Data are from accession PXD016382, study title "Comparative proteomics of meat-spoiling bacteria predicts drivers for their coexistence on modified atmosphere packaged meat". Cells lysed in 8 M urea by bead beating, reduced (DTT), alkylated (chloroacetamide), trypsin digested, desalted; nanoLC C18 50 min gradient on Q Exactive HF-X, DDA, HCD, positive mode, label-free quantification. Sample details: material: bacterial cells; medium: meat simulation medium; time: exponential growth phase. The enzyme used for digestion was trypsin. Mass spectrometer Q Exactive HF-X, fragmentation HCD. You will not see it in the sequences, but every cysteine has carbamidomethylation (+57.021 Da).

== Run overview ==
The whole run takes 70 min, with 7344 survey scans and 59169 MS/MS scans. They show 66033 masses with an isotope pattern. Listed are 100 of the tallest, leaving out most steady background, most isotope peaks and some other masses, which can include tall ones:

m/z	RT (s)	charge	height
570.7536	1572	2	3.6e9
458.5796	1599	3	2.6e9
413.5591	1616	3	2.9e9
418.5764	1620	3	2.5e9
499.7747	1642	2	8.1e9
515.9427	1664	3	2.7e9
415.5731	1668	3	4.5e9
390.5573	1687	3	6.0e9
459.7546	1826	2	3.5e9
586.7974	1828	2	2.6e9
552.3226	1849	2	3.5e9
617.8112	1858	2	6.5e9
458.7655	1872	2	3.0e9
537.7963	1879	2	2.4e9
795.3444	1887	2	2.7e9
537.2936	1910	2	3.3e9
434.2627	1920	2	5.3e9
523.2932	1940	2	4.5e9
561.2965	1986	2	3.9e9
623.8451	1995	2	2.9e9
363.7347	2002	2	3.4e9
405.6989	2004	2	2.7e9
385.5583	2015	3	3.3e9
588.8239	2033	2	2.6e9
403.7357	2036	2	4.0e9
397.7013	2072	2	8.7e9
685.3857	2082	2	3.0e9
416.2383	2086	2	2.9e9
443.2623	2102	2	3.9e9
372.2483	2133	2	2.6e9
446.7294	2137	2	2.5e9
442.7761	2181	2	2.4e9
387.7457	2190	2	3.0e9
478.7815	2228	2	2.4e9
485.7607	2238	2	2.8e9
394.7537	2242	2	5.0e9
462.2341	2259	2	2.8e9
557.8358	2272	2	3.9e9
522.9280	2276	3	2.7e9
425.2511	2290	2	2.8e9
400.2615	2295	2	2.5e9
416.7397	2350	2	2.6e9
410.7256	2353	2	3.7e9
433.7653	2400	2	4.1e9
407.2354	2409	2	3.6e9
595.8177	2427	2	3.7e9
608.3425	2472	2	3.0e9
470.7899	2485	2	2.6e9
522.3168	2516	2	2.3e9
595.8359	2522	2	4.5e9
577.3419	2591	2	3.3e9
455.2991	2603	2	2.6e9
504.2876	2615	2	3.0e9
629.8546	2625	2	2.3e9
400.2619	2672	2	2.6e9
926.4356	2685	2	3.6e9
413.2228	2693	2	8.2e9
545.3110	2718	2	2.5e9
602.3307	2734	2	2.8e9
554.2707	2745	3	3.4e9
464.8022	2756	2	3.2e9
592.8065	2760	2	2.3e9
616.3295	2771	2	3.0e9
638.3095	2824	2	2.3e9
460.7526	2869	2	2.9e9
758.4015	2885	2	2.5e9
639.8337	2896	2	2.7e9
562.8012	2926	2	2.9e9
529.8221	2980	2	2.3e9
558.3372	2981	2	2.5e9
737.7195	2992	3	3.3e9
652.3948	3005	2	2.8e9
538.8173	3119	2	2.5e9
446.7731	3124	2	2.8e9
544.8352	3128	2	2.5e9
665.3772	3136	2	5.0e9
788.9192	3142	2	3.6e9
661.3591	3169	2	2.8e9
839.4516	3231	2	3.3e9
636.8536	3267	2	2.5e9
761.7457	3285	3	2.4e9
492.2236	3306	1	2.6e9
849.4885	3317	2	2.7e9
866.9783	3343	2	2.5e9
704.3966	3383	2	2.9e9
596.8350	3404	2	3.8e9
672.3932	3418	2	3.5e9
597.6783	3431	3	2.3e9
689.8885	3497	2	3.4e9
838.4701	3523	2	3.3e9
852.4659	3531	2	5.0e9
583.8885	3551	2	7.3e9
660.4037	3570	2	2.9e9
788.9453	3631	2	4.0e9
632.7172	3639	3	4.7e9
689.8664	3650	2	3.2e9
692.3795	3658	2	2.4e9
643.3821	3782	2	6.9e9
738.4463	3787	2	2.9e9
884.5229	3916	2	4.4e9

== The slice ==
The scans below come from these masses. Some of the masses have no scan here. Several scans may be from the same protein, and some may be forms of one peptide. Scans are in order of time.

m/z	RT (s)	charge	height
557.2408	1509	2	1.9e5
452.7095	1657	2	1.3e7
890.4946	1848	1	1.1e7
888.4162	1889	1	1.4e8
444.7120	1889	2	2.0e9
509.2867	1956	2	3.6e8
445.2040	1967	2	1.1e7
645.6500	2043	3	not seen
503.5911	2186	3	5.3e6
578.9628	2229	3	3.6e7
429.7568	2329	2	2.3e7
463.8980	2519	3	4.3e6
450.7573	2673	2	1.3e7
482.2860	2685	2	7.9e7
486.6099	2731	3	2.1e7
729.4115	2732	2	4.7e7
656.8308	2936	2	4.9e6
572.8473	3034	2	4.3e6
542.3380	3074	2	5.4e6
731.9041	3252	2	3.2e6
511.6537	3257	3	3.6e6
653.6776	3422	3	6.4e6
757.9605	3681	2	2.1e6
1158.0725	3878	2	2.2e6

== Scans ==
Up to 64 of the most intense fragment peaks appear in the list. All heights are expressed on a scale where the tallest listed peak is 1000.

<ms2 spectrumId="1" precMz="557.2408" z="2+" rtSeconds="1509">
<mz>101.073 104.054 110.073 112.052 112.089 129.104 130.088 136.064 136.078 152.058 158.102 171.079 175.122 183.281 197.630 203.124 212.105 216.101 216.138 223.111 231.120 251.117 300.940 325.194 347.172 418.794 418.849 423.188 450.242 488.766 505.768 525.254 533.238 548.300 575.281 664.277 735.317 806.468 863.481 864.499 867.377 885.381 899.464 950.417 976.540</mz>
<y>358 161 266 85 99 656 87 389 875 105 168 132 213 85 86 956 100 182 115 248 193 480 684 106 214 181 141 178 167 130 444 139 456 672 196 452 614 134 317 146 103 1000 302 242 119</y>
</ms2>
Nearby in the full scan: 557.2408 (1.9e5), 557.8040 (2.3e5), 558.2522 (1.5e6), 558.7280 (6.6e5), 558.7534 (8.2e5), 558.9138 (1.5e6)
Peptide: YSQAMGEGDR
Est. probability: 0.99
Protein: Multidrug export protein MepA (CNY62_03685, A0A1D2LN53)
Marked peaks: imm Q 101.073; imm M 104.054; imm R-NH3 112.089; imm Y 136.078; y1 175.122; a2 223.111; y3 347.172; y8-H2O 2+ 423.188; y5 533.238; y6 664.277; y7 735.317; y9 950.417

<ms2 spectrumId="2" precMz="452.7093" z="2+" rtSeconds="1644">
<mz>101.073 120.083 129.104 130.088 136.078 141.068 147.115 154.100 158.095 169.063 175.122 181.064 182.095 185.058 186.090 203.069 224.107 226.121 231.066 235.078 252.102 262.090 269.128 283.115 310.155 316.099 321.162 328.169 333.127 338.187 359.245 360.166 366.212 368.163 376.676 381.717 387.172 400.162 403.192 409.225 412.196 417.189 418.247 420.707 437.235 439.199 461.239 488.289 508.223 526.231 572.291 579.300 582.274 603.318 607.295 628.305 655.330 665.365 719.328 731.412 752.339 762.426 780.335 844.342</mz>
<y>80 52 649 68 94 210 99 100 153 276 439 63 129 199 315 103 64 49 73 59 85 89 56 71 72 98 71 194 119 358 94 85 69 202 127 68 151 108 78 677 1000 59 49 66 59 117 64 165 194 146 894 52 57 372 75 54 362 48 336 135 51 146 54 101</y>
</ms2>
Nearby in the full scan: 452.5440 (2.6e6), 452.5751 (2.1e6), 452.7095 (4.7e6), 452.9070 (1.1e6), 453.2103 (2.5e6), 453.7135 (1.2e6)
Peptide: ANM[Oxidation]YAYR
Est. probability: 0.99
Protein: Large ribosomal subunit protein bL20 (rplT, A0A1D2LY64)
Marked peaks: imm Y 136.078; a2 158.095; b2-NH3 169.063; y1 175.122; b2 186.090; b3-CH4SO 269.128; b3-NH3 316.099; y2-NH3 321.162; y5-CH4SO 2+ 328.169; b3 333.127; y2 338.187; y5 2+ 360.166; y3 409.225; y6 2+ 417.189; precursor-CH4SO 2+ 420.707; y4 572.291; y5-CH4SO 655.330; y5 719.328

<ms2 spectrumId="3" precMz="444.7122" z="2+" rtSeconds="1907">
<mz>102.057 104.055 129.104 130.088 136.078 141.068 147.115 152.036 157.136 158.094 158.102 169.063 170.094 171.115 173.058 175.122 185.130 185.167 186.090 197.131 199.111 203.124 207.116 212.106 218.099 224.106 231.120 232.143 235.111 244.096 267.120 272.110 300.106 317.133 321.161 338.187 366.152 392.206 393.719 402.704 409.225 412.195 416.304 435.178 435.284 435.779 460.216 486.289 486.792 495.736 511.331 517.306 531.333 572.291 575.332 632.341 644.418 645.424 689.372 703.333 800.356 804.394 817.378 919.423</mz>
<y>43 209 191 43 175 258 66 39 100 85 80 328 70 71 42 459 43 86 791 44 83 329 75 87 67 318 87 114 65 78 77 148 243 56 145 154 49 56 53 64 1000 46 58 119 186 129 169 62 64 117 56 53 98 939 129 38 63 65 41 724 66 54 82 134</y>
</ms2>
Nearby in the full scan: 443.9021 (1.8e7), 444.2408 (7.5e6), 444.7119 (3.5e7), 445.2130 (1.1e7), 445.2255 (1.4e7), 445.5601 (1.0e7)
Compared with scan 2, the neutral mass is about 15.99 Da lighter. Shared peaks include scan 2's b2, y1, y2, y3 and y4. Shifted by that mass: scan 2's b3 to 317.133, y5 to 703.333.
Peptide: ANMYAYR
Est. probability: 0.99
Protein: Large ribosomal subunit protein bL20 (rplT, A0A1D2LY64)
Marked peaks: imm M 104.055; imm Y 136.078; a2 158.094; b2-NH3 169.063; y1 175.122; b2 186.090; int YA-CO 207.116; int YA 235.111; b3-NH3 300.106; b3 317.133; y2-NH3 321.161; y2 338.187; int MYA 366.152; y3 409.225; y4 572.291; y5 703.333; y6-NH3 800.356; y6 817.378

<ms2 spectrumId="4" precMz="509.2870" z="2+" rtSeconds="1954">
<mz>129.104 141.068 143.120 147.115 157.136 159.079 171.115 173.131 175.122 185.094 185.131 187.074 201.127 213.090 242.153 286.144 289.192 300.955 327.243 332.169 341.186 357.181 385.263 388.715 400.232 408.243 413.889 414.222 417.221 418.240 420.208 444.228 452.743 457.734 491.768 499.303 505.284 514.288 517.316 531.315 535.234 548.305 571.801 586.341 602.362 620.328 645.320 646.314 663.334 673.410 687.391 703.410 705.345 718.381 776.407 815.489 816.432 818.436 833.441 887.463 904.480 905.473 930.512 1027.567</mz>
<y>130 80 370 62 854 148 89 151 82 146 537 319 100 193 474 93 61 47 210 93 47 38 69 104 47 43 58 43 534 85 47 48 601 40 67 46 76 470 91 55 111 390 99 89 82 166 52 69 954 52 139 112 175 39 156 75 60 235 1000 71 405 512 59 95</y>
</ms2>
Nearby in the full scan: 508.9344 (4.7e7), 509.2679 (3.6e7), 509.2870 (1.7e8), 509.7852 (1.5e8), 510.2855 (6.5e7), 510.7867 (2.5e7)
Peptide: LAGIDMNRK
Est. probability: 0.99
Protein: Large ribosomal subunit protein bL20 (rplT, A0A1D2LY64)
Marked peaks: y1-H2O 129.104; int GI-CO 143.120; y1 147.115; a2 157.136; int GI 171.115; b2 185.131; b3 242.153; y5 2+ 332.169; int AGID 357.181; y6 2+ 388.715; y3-NH3 400.232; y7 2+ 417.221; y8-NH3 2+ 444.228; y8 2+ 452.743; y4 548.305; y5-H2O 645.320; y5 663.334; y7 833.441; y8 904.480
Probably co-isolated: GEVPDPDKTSNPIR/3 at m/z 508.93, with y1 175.122; b2 187.074; b3 286.144; y3 385.263; y4 499.303; y5 586.341; y6 687.391; y7 815.489; y8 930.512; y9 1027.567

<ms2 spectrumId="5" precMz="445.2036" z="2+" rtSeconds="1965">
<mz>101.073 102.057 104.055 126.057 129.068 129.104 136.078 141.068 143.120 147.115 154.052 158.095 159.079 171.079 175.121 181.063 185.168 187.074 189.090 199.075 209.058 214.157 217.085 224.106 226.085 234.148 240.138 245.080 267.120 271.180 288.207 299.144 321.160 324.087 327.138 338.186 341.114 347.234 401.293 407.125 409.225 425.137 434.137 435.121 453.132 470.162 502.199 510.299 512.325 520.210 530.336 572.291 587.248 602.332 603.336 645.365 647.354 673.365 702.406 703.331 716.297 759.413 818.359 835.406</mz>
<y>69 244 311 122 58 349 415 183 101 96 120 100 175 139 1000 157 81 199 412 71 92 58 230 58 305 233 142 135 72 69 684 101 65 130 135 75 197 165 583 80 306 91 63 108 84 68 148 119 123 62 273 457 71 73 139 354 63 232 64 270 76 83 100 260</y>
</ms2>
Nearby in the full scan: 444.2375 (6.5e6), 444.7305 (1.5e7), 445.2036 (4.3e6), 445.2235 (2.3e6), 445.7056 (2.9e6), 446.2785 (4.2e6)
Relative to scan 3, this peptide measures about 0.98 Da heavier. Recurring here: scan 3's y1, y2, y3, y4 and y5. Moved by the same mass: that scan's b2 to 187.074, y6 to 818.359.
Peptide: AN[Deamidated]MYAYR
Est. probability: 0.99
Protein: Large ribosomal subunit protein bL20 (rplT, A0A1D2LY64)
Marked peaks: imm M 104.055; imm Y 136.078; y1-NH3 158.095; a2 159.079; y1 175.121; b2 187.074; y2-NH3 321.160; y2 338.186; y3 409.225; y4 572.291; y5 703.331; y6 818.359

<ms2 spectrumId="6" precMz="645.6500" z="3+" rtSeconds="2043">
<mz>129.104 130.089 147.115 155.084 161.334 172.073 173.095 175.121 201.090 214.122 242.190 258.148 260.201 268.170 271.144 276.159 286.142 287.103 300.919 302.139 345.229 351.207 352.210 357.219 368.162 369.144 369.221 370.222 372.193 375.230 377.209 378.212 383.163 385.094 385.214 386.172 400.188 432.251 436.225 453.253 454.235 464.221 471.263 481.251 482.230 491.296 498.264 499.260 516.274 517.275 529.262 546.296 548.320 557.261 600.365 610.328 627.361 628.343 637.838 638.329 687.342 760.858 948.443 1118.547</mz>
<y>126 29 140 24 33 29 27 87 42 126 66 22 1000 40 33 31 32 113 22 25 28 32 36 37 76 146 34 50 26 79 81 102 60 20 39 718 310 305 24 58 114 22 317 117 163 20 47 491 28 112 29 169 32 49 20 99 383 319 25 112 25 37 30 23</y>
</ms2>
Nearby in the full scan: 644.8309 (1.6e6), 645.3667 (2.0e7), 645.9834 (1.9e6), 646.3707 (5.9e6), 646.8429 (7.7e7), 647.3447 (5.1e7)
Peptide: AETLM[Oxidation]LQTNTTHATCAR
Est. probability: 0.90
Protein: ROK family protein (CNY62_04645, A0A291KEU7)
Marked peaks: a2 173.095; y1 175.121; b2 201.090; b3 302.139; y7-NH3 2+ 400.188; b5-CH4SO 498.264; y12 2+ 687.342; y13 2+ 760.858

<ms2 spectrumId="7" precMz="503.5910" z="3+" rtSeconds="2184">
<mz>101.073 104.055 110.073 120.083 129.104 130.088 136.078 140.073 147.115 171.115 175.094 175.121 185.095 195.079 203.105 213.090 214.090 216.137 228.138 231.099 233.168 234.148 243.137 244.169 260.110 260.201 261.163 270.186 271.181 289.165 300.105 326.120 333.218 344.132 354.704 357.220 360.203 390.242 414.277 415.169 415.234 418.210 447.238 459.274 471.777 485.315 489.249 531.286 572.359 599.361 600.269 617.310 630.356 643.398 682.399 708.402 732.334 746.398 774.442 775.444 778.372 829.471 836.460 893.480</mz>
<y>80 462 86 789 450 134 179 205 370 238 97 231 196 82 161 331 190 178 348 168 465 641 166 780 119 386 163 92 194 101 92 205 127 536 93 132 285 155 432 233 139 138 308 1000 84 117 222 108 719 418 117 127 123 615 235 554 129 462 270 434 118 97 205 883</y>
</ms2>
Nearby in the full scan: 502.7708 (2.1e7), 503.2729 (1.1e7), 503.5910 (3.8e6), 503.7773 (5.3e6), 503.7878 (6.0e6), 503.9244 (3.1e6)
Peptide: SKDSLVFDQAENR
Est. probability: 0.90
Protein: Ornithine carbamoyltransferase (argF, A0A1D2LJ83)
Marked peaks: imm Q 101.073; imm F 120.083; y1 175.121; b2 216.137; y2 289.165; y3 418.210; y4 489.249; b5 531.286; y5 617.310; b6 630.356; y6 732.334

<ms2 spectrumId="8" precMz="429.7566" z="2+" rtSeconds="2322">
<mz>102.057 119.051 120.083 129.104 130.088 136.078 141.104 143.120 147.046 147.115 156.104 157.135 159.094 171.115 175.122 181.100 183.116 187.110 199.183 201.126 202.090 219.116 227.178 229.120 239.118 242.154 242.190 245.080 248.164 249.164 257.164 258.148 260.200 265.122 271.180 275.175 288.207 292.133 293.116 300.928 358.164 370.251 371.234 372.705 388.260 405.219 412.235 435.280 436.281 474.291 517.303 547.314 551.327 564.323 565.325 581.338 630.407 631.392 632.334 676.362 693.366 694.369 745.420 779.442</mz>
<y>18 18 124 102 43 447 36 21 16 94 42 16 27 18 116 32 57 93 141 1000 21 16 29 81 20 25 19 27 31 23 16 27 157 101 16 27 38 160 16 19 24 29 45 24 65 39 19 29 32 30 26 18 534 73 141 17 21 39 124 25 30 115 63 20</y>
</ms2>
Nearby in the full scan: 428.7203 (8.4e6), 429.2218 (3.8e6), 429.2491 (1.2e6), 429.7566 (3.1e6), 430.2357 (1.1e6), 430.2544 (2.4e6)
Peptide: LLDELQK
Est. probability: 0.90
Not ruled out: ILDEIQK, 0.05
These differ only by I and L, which have the same mass.
Protein: ROK family protein (CNY62_04645, A0A291KEU7)
Marked peaks for the first candidate: imm E 102.057; y1-H2O 129.104; y1-NH3 130.088; y1 147.115; a2 199.183; b2 227.178; y2-H2O 257.164; y2-NH3 258.148; y2 275.175; y3-H2O 370.251; y3-NH3 371.234; y3 388.260; y4 517.303; y5 632.334; y6 745.420

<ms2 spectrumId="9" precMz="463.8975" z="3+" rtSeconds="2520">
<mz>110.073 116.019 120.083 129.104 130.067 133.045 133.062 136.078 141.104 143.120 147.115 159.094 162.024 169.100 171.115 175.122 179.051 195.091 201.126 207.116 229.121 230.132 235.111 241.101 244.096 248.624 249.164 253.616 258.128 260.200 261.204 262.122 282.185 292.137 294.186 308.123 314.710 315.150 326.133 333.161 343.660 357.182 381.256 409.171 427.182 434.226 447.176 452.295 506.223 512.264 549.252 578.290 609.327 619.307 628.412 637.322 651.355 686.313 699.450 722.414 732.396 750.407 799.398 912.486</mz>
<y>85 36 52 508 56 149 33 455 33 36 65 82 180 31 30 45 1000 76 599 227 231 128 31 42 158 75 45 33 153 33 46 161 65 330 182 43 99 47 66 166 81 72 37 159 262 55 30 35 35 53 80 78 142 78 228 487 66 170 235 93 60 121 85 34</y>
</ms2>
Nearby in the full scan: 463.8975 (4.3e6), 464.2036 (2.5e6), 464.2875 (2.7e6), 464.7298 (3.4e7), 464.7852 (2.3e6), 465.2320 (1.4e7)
Peptide: AYDQLIHDVCR
Est. probability: 0.99
Protein: 1-deoxy-D-xylulose-5-phosphate synthase (dxs, A0A2X0QWQ0)
Marked peaks: imm H 110.073; imm C(cam) 133.045; imm Y 136.078; y1 175.122; a2 207.116; b2 235.111; y5 2+ 343.660; y3 434.226; y8-NH3 2+ 512.264; y4 549.252; y9 2+ 578.290; y5 686.313; y6 799.398; y7 912.486

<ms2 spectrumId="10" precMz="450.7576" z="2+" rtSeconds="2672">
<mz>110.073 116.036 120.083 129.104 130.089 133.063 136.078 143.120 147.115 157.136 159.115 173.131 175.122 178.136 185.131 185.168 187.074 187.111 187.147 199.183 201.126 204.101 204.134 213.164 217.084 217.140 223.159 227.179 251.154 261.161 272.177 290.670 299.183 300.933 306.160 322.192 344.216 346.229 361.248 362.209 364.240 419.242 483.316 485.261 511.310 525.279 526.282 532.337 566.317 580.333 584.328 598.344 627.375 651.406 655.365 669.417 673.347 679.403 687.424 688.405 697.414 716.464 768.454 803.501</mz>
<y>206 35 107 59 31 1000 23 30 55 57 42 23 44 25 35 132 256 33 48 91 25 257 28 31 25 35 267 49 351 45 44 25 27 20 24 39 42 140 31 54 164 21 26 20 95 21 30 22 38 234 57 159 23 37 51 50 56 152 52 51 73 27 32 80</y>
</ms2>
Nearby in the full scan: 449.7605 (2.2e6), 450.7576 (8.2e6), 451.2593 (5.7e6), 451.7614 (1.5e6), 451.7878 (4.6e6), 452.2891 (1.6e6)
Peptide: HIIFSVAN
Est. probability: 0.99
Protein: Large ribosomal subunit protein bL20 (rplT, A0A1D2LY64)
Marked peaks: imm H 110.073; y1-NH3 116.036; imm F 120.083; y1 133.063; int SV-CO 159.115; y2-NH3 187.074; int SV 187.111; int II-CO 199.183; y2 204.101; a2 223.159; int II 227.179; b2 251.154; b5-H2O 2+ 290.670; b3-H2O 346.229; b3 364.240; a4 483.316; b4 511.310; b5-H2O 580.333; b5 598.344; a6 669.417; b6-H2O 679.403; b6 697.414; b7 768.454

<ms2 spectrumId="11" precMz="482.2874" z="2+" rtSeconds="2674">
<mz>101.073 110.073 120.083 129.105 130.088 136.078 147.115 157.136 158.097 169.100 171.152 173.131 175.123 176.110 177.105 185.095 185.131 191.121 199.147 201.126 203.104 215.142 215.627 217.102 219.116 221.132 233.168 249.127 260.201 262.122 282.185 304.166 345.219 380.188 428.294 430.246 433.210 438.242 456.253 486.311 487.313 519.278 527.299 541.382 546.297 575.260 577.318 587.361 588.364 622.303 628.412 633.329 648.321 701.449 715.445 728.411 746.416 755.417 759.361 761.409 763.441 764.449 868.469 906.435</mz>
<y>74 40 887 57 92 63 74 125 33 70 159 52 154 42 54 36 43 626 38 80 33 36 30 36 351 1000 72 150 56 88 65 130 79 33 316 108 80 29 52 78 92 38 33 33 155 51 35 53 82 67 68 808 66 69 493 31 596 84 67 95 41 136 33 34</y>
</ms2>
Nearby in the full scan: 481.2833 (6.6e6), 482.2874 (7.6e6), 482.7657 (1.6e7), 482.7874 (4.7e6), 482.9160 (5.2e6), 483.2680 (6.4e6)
Peptide: TFSSLPAIK
Est. probability: 0.99
Protein: ROK family protein (CNY62_04645, A0A291KEU7)
Marked peaks: imm F 120.083; y1-H2O 129.105; y1-NH3 130.088; y1 147.115; int AI-CO 157.136; int PA 169.100; int SL-CO 173.131; int AI 185.131; int SL 201.126; a2 221.132; b2 249.127; y2 260.201; int LPA 282.185; y4 428.294; y5 541.382; y6 628.412; b6 633.329; y7 715.445

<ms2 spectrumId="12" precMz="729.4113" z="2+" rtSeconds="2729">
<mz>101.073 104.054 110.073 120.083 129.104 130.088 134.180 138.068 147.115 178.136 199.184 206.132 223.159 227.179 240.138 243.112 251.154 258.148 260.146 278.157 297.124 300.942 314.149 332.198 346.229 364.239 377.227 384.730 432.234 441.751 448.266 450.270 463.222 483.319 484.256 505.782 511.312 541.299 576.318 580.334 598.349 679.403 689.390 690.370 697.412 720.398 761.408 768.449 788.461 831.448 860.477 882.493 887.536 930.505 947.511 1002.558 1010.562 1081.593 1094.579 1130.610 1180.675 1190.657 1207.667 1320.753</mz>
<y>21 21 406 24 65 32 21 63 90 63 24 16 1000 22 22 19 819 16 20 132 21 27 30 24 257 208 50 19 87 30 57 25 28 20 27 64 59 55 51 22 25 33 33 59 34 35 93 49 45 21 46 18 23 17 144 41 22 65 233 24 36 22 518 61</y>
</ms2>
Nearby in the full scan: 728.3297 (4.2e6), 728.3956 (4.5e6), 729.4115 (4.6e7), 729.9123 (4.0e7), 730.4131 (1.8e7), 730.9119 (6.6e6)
Relative to scan 10, the neutral mass is about 557.31 Da heavier. Recurring here: scan 10's b2, b3, b4, b6 and b7. Shifted by that mass: that scan's y1 to 690.370 (y6 here), y2 to 761.408 (y7 here).
Peptide: HIIFSVANQAVMK
Est. probability: 0.99
Protein: Large ribosomal subunit protein bL20 (rplT, A0A1D2LY64)
Marked peaks: imm Q 101.073; imm M 104.054; imm H 110.073; imm F 120.083; y1-H2O 129.104; y1-NH3 130.088; y1 147.115; int II-CO 199.184; a2 223.159; int II 227.179; int NQ 243.112; b2 251.154; y2-H2O 260.146; y2 278.157; int ANQ 314.149; b3-H2O 346.229; b3 364.239; y3 377.227; b7 2+ 384.730; b8 2+ 441.751; y4 448.266; b9 2+ 505.782; b4 511.312; b10 2+ 541.299; b5-H2O 580.334; b6-H2O 679.403; y6 690.370; b6 697.412; precursor-H2O 2+ 720.398; y7 761.408; b7 768.449; y8 860.477; b8 882.493; y9 947.511; b9 1010.562; b10 1081.593; y10 1094.579; y11 1207.667; y12 1320.753
Probably co-isolated: LSGAQDVVLLNSDK/2 at m/z 729.91, with b3 258.148; y4 463.222; y6 689.390; y7 788.461; y8 887.536; y9 1002.558

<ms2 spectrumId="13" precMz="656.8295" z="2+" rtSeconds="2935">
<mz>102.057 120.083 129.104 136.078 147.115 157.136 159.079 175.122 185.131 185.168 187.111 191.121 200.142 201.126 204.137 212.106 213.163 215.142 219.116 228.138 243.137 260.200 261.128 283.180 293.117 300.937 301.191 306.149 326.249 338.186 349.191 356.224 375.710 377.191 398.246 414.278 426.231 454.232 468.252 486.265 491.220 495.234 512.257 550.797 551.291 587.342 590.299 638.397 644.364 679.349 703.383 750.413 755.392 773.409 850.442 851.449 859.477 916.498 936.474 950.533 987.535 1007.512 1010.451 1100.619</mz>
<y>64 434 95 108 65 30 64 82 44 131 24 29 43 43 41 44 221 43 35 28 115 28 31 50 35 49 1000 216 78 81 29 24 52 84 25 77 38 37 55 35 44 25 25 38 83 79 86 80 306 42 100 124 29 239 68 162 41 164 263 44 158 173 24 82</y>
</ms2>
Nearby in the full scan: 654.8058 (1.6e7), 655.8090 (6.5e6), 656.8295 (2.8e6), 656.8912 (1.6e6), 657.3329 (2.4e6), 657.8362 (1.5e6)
Peptide: TGFAYEGPIAMR
Est. probability: 0.99
Protein: 1-deoxy-D-xylulose-5-phosphate synthase (dxs, A0A2X0QWQ0)
Marked peaks: imm E 102.057; imm F 120.083; imm Y 136.078; b2 159.079; y1 175.122; b3 306.149; a4 349.191; b4 377.191; y5 587.342; y6 644.364; y7-H2O 755.392; y7 773.409; y8 936.474; y9 1007.512

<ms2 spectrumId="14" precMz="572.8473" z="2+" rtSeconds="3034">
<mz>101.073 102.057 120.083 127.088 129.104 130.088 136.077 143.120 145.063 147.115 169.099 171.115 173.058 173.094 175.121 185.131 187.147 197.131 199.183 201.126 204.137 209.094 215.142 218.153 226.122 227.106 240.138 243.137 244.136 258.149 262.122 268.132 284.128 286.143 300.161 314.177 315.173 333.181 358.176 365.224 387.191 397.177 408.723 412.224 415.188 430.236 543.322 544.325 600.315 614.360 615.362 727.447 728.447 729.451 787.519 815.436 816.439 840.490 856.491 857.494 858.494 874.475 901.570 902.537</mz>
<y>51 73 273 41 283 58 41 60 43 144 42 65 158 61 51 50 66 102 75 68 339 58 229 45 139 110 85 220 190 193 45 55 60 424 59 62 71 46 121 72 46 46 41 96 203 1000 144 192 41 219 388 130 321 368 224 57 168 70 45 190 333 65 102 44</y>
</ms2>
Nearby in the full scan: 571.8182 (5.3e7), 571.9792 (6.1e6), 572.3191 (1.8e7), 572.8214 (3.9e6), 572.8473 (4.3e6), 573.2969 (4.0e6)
Peptide: DKNPLLVFAK
Est. probability: 0.90
Protein: Multidrug export protein MepA (CNY62_03685, A0A1D2LN53)
Marked peaks: imm F 120.083; y1-H2O 129.104; y1-NH3 130.088; y1 147.115; y2-NH3 201.126; y2 218.153; b2-H2O 226.122; b2-NH3 227.106; b3 358.176; y3 365.224; y7 787.519; y8 901.570
Probably co-isolated: DGLEIALPEGK/2 at m/z 571.32, with b2 173.058; y2 204.137; b3 286.143; y3 333.181; b4 415.188; y4 430.236; y5 543.322; y6 614.360; y7 727.447; y8 856.491

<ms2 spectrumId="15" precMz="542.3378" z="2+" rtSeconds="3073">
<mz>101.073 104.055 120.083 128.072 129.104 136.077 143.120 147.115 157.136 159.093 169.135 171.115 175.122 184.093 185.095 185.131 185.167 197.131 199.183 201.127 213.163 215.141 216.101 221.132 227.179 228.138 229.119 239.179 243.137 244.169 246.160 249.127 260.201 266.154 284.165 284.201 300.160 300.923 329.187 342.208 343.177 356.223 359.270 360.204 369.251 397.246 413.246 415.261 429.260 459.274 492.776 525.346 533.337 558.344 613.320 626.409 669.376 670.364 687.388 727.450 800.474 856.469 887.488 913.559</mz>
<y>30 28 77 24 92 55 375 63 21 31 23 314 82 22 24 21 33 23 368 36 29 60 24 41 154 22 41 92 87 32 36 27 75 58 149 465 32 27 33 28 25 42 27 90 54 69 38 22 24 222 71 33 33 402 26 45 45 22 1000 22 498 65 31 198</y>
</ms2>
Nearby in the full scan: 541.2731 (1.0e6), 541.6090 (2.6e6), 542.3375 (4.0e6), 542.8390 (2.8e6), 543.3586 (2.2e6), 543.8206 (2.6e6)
Peptide: GILIEVVNAR
Est. probability: 0.99
Protein: 1-deoxy-D-xylulose-5-phosphate synthase (dxs, A0A2X0QWQ0)
Marked peaks: a2 143.120; b2 171.115; y1 175.122; int IL-CO 199.183; int IE-CO 215.141; int IL 227.179; int IE 243.137; y2 246.160; b3 284.201; int IEV 342.208; y3-NH3 343.177; int LIE 356.223; y3 360.204; y4 459.274; precursor-H2O 2+ 533.337; y5 558.344; y6-H2O 669.376; y6-NH3 670.364; y6 687.388; y7 800.474; y8 913.559

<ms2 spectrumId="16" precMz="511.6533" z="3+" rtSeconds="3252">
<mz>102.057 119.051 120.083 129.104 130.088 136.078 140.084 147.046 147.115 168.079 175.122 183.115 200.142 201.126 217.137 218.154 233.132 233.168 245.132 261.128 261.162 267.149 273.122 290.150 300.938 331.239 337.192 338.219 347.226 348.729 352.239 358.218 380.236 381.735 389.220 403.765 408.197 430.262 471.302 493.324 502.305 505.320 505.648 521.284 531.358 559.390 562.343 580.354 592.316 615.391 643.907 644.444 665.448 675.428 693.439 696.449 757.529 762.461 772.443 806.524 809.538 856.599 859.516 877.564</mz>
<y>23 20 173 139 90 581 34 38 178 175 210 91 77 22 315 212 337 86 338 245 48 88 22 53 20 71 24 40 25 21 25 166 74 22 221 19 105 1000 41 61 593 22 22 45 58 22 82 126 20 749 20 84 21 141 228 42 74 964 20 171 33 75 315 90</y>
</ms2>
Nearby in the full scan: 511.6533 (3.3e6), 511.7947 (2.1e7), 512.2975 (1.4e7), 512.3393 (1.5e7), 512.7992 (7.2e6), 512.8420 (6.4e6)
Peptide: QVEGPVILHVLTVK at M+1
Est. probability: 0.80
Protein: 1-deoxy-D-xylulose-5-phosphate synthase (dxs, A0A2X0QWQ0), if the peptide is right
Marked peaks: imm E 102.057; y1-H2O 129.104; y1-NH3 130.088; y1 147.115; a2 200.142; y6 2+ 348.729; precursor-H2O 3+ 505.320; precursor-NH3 3+ 505.648; y5 559.390; b6-H2O 592.316; y12-H2O 2+ 643.907; y13-H2O 2+ 693.439; y6 696.449; y7 809.538

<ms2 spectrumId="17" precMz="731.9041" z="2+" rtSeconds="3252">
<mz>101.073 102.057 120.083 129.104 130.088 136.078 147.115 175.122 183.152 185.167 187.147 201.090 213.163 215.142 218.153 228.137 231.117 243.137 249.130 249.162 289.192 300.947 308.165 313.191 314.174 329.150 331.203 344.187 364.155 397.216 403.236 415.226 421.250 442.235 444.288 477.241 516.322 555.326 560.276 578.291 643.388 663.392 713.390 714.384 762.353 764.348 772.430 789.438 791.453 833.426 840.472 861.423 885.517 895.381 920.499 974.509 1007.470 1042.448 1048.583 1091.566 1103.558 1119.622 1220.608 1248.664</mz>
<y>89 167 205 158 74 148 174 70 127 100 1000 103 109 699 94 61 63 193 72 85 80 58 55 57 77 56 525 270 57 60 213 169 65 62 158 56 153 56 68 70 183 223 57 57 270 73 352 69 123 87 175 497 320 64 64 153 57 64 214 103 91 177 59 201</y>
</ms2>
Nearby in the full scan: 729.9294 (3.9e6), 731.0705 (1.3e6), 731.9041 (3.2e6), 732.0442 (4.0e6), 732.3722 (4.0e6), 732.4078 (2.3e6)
Peptide: TLEAYIEAQLPSK
Est. probability: 0.99
Protein: ROK family protein (CNY62_04645, A0A291KEU7)
Marked peaks: imm Q 101.073; imm E 102.057; y1-H2O 129.104; y1-NH3 130.088; imm Y 136.078; y1 147.115; a2 187.147; int EA 201.090; b2 215.142; int LE 243.137; y3-H2O 313.191; y3-NH3 314.174; int EAQ 329.150; y3 331.203; b3 344.187; int EAY 364.155; b4-H2O 397.216; b4 415.226; int IEAQ 442.235; y4 444.288; int LEAY 477.241; y5-NH3 555.326; b5-H2O 560.276; b5 578.291; y6 643.388; y7 772.430; y8 885.517; y9 1048.583; y10 1119.622; y11 1248.664

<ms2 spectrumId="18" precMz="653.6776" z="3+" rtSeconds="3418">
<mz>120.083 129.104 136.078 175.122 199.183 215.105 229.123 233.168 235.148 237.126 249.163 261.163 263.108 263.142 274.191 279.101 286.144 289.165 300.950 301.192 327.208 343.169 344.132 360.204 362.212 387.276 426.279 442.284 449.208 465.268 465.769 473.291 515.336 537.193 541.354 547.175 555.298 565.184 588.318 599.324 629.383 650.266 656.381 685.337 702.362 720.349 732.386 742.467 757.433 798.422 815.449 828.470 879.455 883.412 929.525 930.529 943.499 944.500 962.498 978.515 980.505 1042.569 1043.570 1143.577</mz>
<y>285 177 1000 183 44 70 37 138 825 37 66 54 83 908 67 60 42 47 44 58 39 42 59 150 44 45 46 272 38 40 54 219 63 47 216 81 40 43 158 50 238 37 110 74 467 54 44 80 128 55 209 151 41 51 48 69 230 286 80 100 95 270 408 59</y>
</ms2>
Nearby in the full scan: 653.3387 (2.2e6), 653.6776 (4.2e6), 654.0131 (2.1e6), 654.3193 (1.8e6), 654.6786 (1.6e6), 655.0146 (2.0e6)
Peptide: FIKPMDFTYLNDLANR at M+1
Est. probability: 0.99
Protein: 1-deoxy-D-xylulose-5-phosphate synthase (dxs, A0A2X0QWQ0)
Marked peaks: imm F 120.083; imm Y 136.078; y1 175.122; int DL 229.123; a2 233.168; b4-NH3 2+ 235.148; b2 261.163; int DF 263.108; y2 289.165; y6-NH3 2+ 343.169; int PMD 344.132; y3 360.204; y4 473.291; y5 588.318; y6-NH3 685.337; y6 702.362; b6 732.386; y7-NH3 798.422; y7 815.449; b7 879.455; b8-H2O 962.498; y8 978.515; b8 980.505; b9 1143.577

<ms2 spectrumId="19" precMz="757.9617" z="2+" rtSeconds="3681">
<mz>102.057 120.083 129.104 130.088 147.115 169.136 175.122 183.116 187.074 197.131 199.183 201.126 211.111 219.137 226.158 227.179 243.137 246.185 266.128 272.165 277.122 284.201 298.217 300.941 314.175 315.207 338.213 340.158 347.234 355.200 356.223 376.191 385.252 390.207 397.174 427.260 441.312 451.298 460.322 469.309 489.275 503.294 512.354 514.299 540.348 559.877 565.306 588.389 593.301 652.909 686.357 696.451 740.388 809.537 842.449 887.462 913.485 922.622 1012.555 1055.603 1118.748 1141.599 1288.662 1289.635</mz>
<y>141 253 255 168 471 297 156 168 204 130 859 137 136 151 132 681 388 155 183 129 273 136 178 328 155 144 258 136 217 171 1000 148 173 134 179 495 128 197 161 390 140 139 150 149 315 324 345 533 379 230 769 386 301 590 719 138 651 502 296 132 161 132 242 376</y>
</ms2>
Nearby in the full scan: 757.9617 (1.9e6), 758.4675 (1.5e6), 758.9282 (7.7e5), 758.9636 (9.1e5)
Peptide: [Gln->pyro-Glu]-QVEGPVILHVLTVK
Est. probability: 0.99
Protein: 1-deoxy-D-xylulose-5-phosphate synthase (dxs, A0A2X0QWQ0)
Marked peaks: imm E 102.057; y1-H2O 129.104; y1-NH3 130.088; y1 147.115; a2 183.116; b2 211.111; y2 246.185; b3 340.158; y3 347.234; b4 397.174; y4 460.322; y10 2+ 559.877; a6 565.306; y11 2+ 588.389; b6 593.301; y12 2+ 652.909; y6 696.451; y7 809.537; y8 922.622; b10 1055.603; y10 1118.748

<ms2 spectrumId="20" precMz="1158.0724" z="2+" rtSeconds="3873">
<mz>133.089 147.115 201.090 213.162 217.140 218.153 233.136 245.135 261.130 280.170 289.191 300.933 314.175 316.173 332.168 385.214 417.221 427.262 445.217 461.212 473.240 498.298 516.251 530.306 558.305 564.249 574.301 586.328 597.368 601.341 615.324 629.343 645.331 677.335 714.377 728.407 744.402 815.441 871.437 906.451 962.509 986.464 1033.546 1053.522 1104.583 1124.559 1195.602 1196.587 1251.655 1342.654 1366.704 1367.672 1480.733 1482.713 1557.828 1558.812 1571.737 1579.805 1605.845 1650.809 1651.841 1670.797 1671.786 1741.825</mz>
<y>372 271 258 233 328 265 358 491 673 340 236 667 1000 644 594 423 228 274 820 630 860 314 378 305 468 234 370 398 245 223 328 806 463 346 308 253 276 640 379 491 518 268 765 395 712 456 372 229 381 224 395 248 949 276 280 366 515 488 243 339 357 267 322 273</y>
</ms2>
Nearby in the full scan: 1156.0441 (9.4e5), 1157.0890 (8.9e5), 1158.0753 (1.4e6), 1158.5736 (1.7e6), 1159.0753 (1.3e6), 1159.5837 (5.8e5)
Peptide: M[Oxidation]LAELAVNDFAAFTQLCDAAK
Est. probability: 0.99
Protein: Large ribosomal subunit protein bL20 (rplT, A0A1D2LY64)
Marked peaks: y1 147.115; y2 218.153; a2 233.136; b2 261.130; y3 289.191; int LAE 314.175; b3 332.168; int AELA 385.214; int LAEL 427.262; b4 461.212; y5 564.249; b5 574.301; b6 645.331; y6 677.335; b7 744.402; y16 2+ 871.437; y8 906.451; y9 1053.522; y10 1124.559; y11 1195.602; y12 1342.654; y14 1571.737; y15 1670.797; y15 isotope 1671.786; y16 1741.825

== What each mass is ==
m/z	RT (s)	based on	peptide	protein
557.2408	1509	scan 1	YSQAMGEGDR	Multidrug export protein MepA (A0A1D2LN53)
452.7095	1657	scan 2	ANM[Oxidation]YAYR	rplT
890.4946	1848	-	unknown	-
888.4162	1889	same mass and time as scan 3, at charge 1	ANMYAYR	rplT
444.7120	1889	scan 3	ANMYAYR	rplT
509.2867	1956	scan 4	LAGIDMNRK	rplT
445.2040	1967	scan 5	AN[Deamidated]MYAYR	rplT
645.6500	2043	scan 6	AETLM[Oxidation]LQTNTTHATCAR	ROK family protein (A0A291KEU7)
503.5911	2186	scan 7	SKDSLVFDQAENR	argF
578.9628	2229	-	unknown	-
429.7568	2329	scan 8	LLDELQK	ROK family protein (A0A291KEU7)
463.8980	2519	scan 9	AYDQLIHDVCR	dxs
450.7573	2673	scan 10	HIIFSVAN	rplT
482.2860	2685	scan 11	TFSSLPAIK	ROK family protein (A0A291KEU7)
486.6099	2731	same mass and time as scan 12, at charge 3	HIIFSVANQAVMK	rplT
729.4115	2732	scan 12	HIIFSVANQAVMK	rplT
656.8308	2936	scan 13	TGFAYEGPIAMR	dxs
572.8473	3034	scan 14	DKNPLLVFAK	Multidrug export protein MepA (A0A1D2LN53)
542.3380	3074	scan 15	GILIEVVNAR	dxs
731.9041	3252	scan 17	TLEAYIEAQLPSK	ROK family protein (A0A291KEU7)
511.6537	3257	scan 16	QVEGPVILHVLTVK at M+1 (uncertain)	dxs, if the peptide is right
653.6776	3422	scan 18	FIKPMDFTYLNDLANR at M+1	dxs
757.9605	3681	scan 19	[Gln->pyro-Glu]-QVEGPVILHVLTVK	dxs
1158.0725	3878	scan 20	M[Oxidation]LAELAVNDFAAFTQLCDAAK	rplT

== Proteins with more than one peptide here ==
- Scans 1 and 14: 2 peptides of Multidrug export protein MepA (CNY62_03685, A0A1D2LN53). These scans cover residues 9-18 and 78-87 of its 446 residues.
- Scans 2, 3, 4, 5, 10, 12 and 20: 5 peptides of Large ribosomal subunit protein bL20 (rplT, A0A1D2LY64). These scans cover residues 29-48 and 85-114 of its 119 residues.
- Scans 6, 8, 11 and 17: 4 peptides of ROK family protein (CNY62_04645, A0A291KEU7). These scans cover residues 34-57, 174-186 and 264-272 of its 399 residues.
- Scans 9, 13, 15, 18 and 19: 5 peptides of 1-deoxy-D-xylulose-5-phosphate synthase (dxs, A0A2X0QWQ0). These scans cover residues 239-252, 367-377, 431-442 and 497-522 of its 595 residues. Scan 16 may belong here too.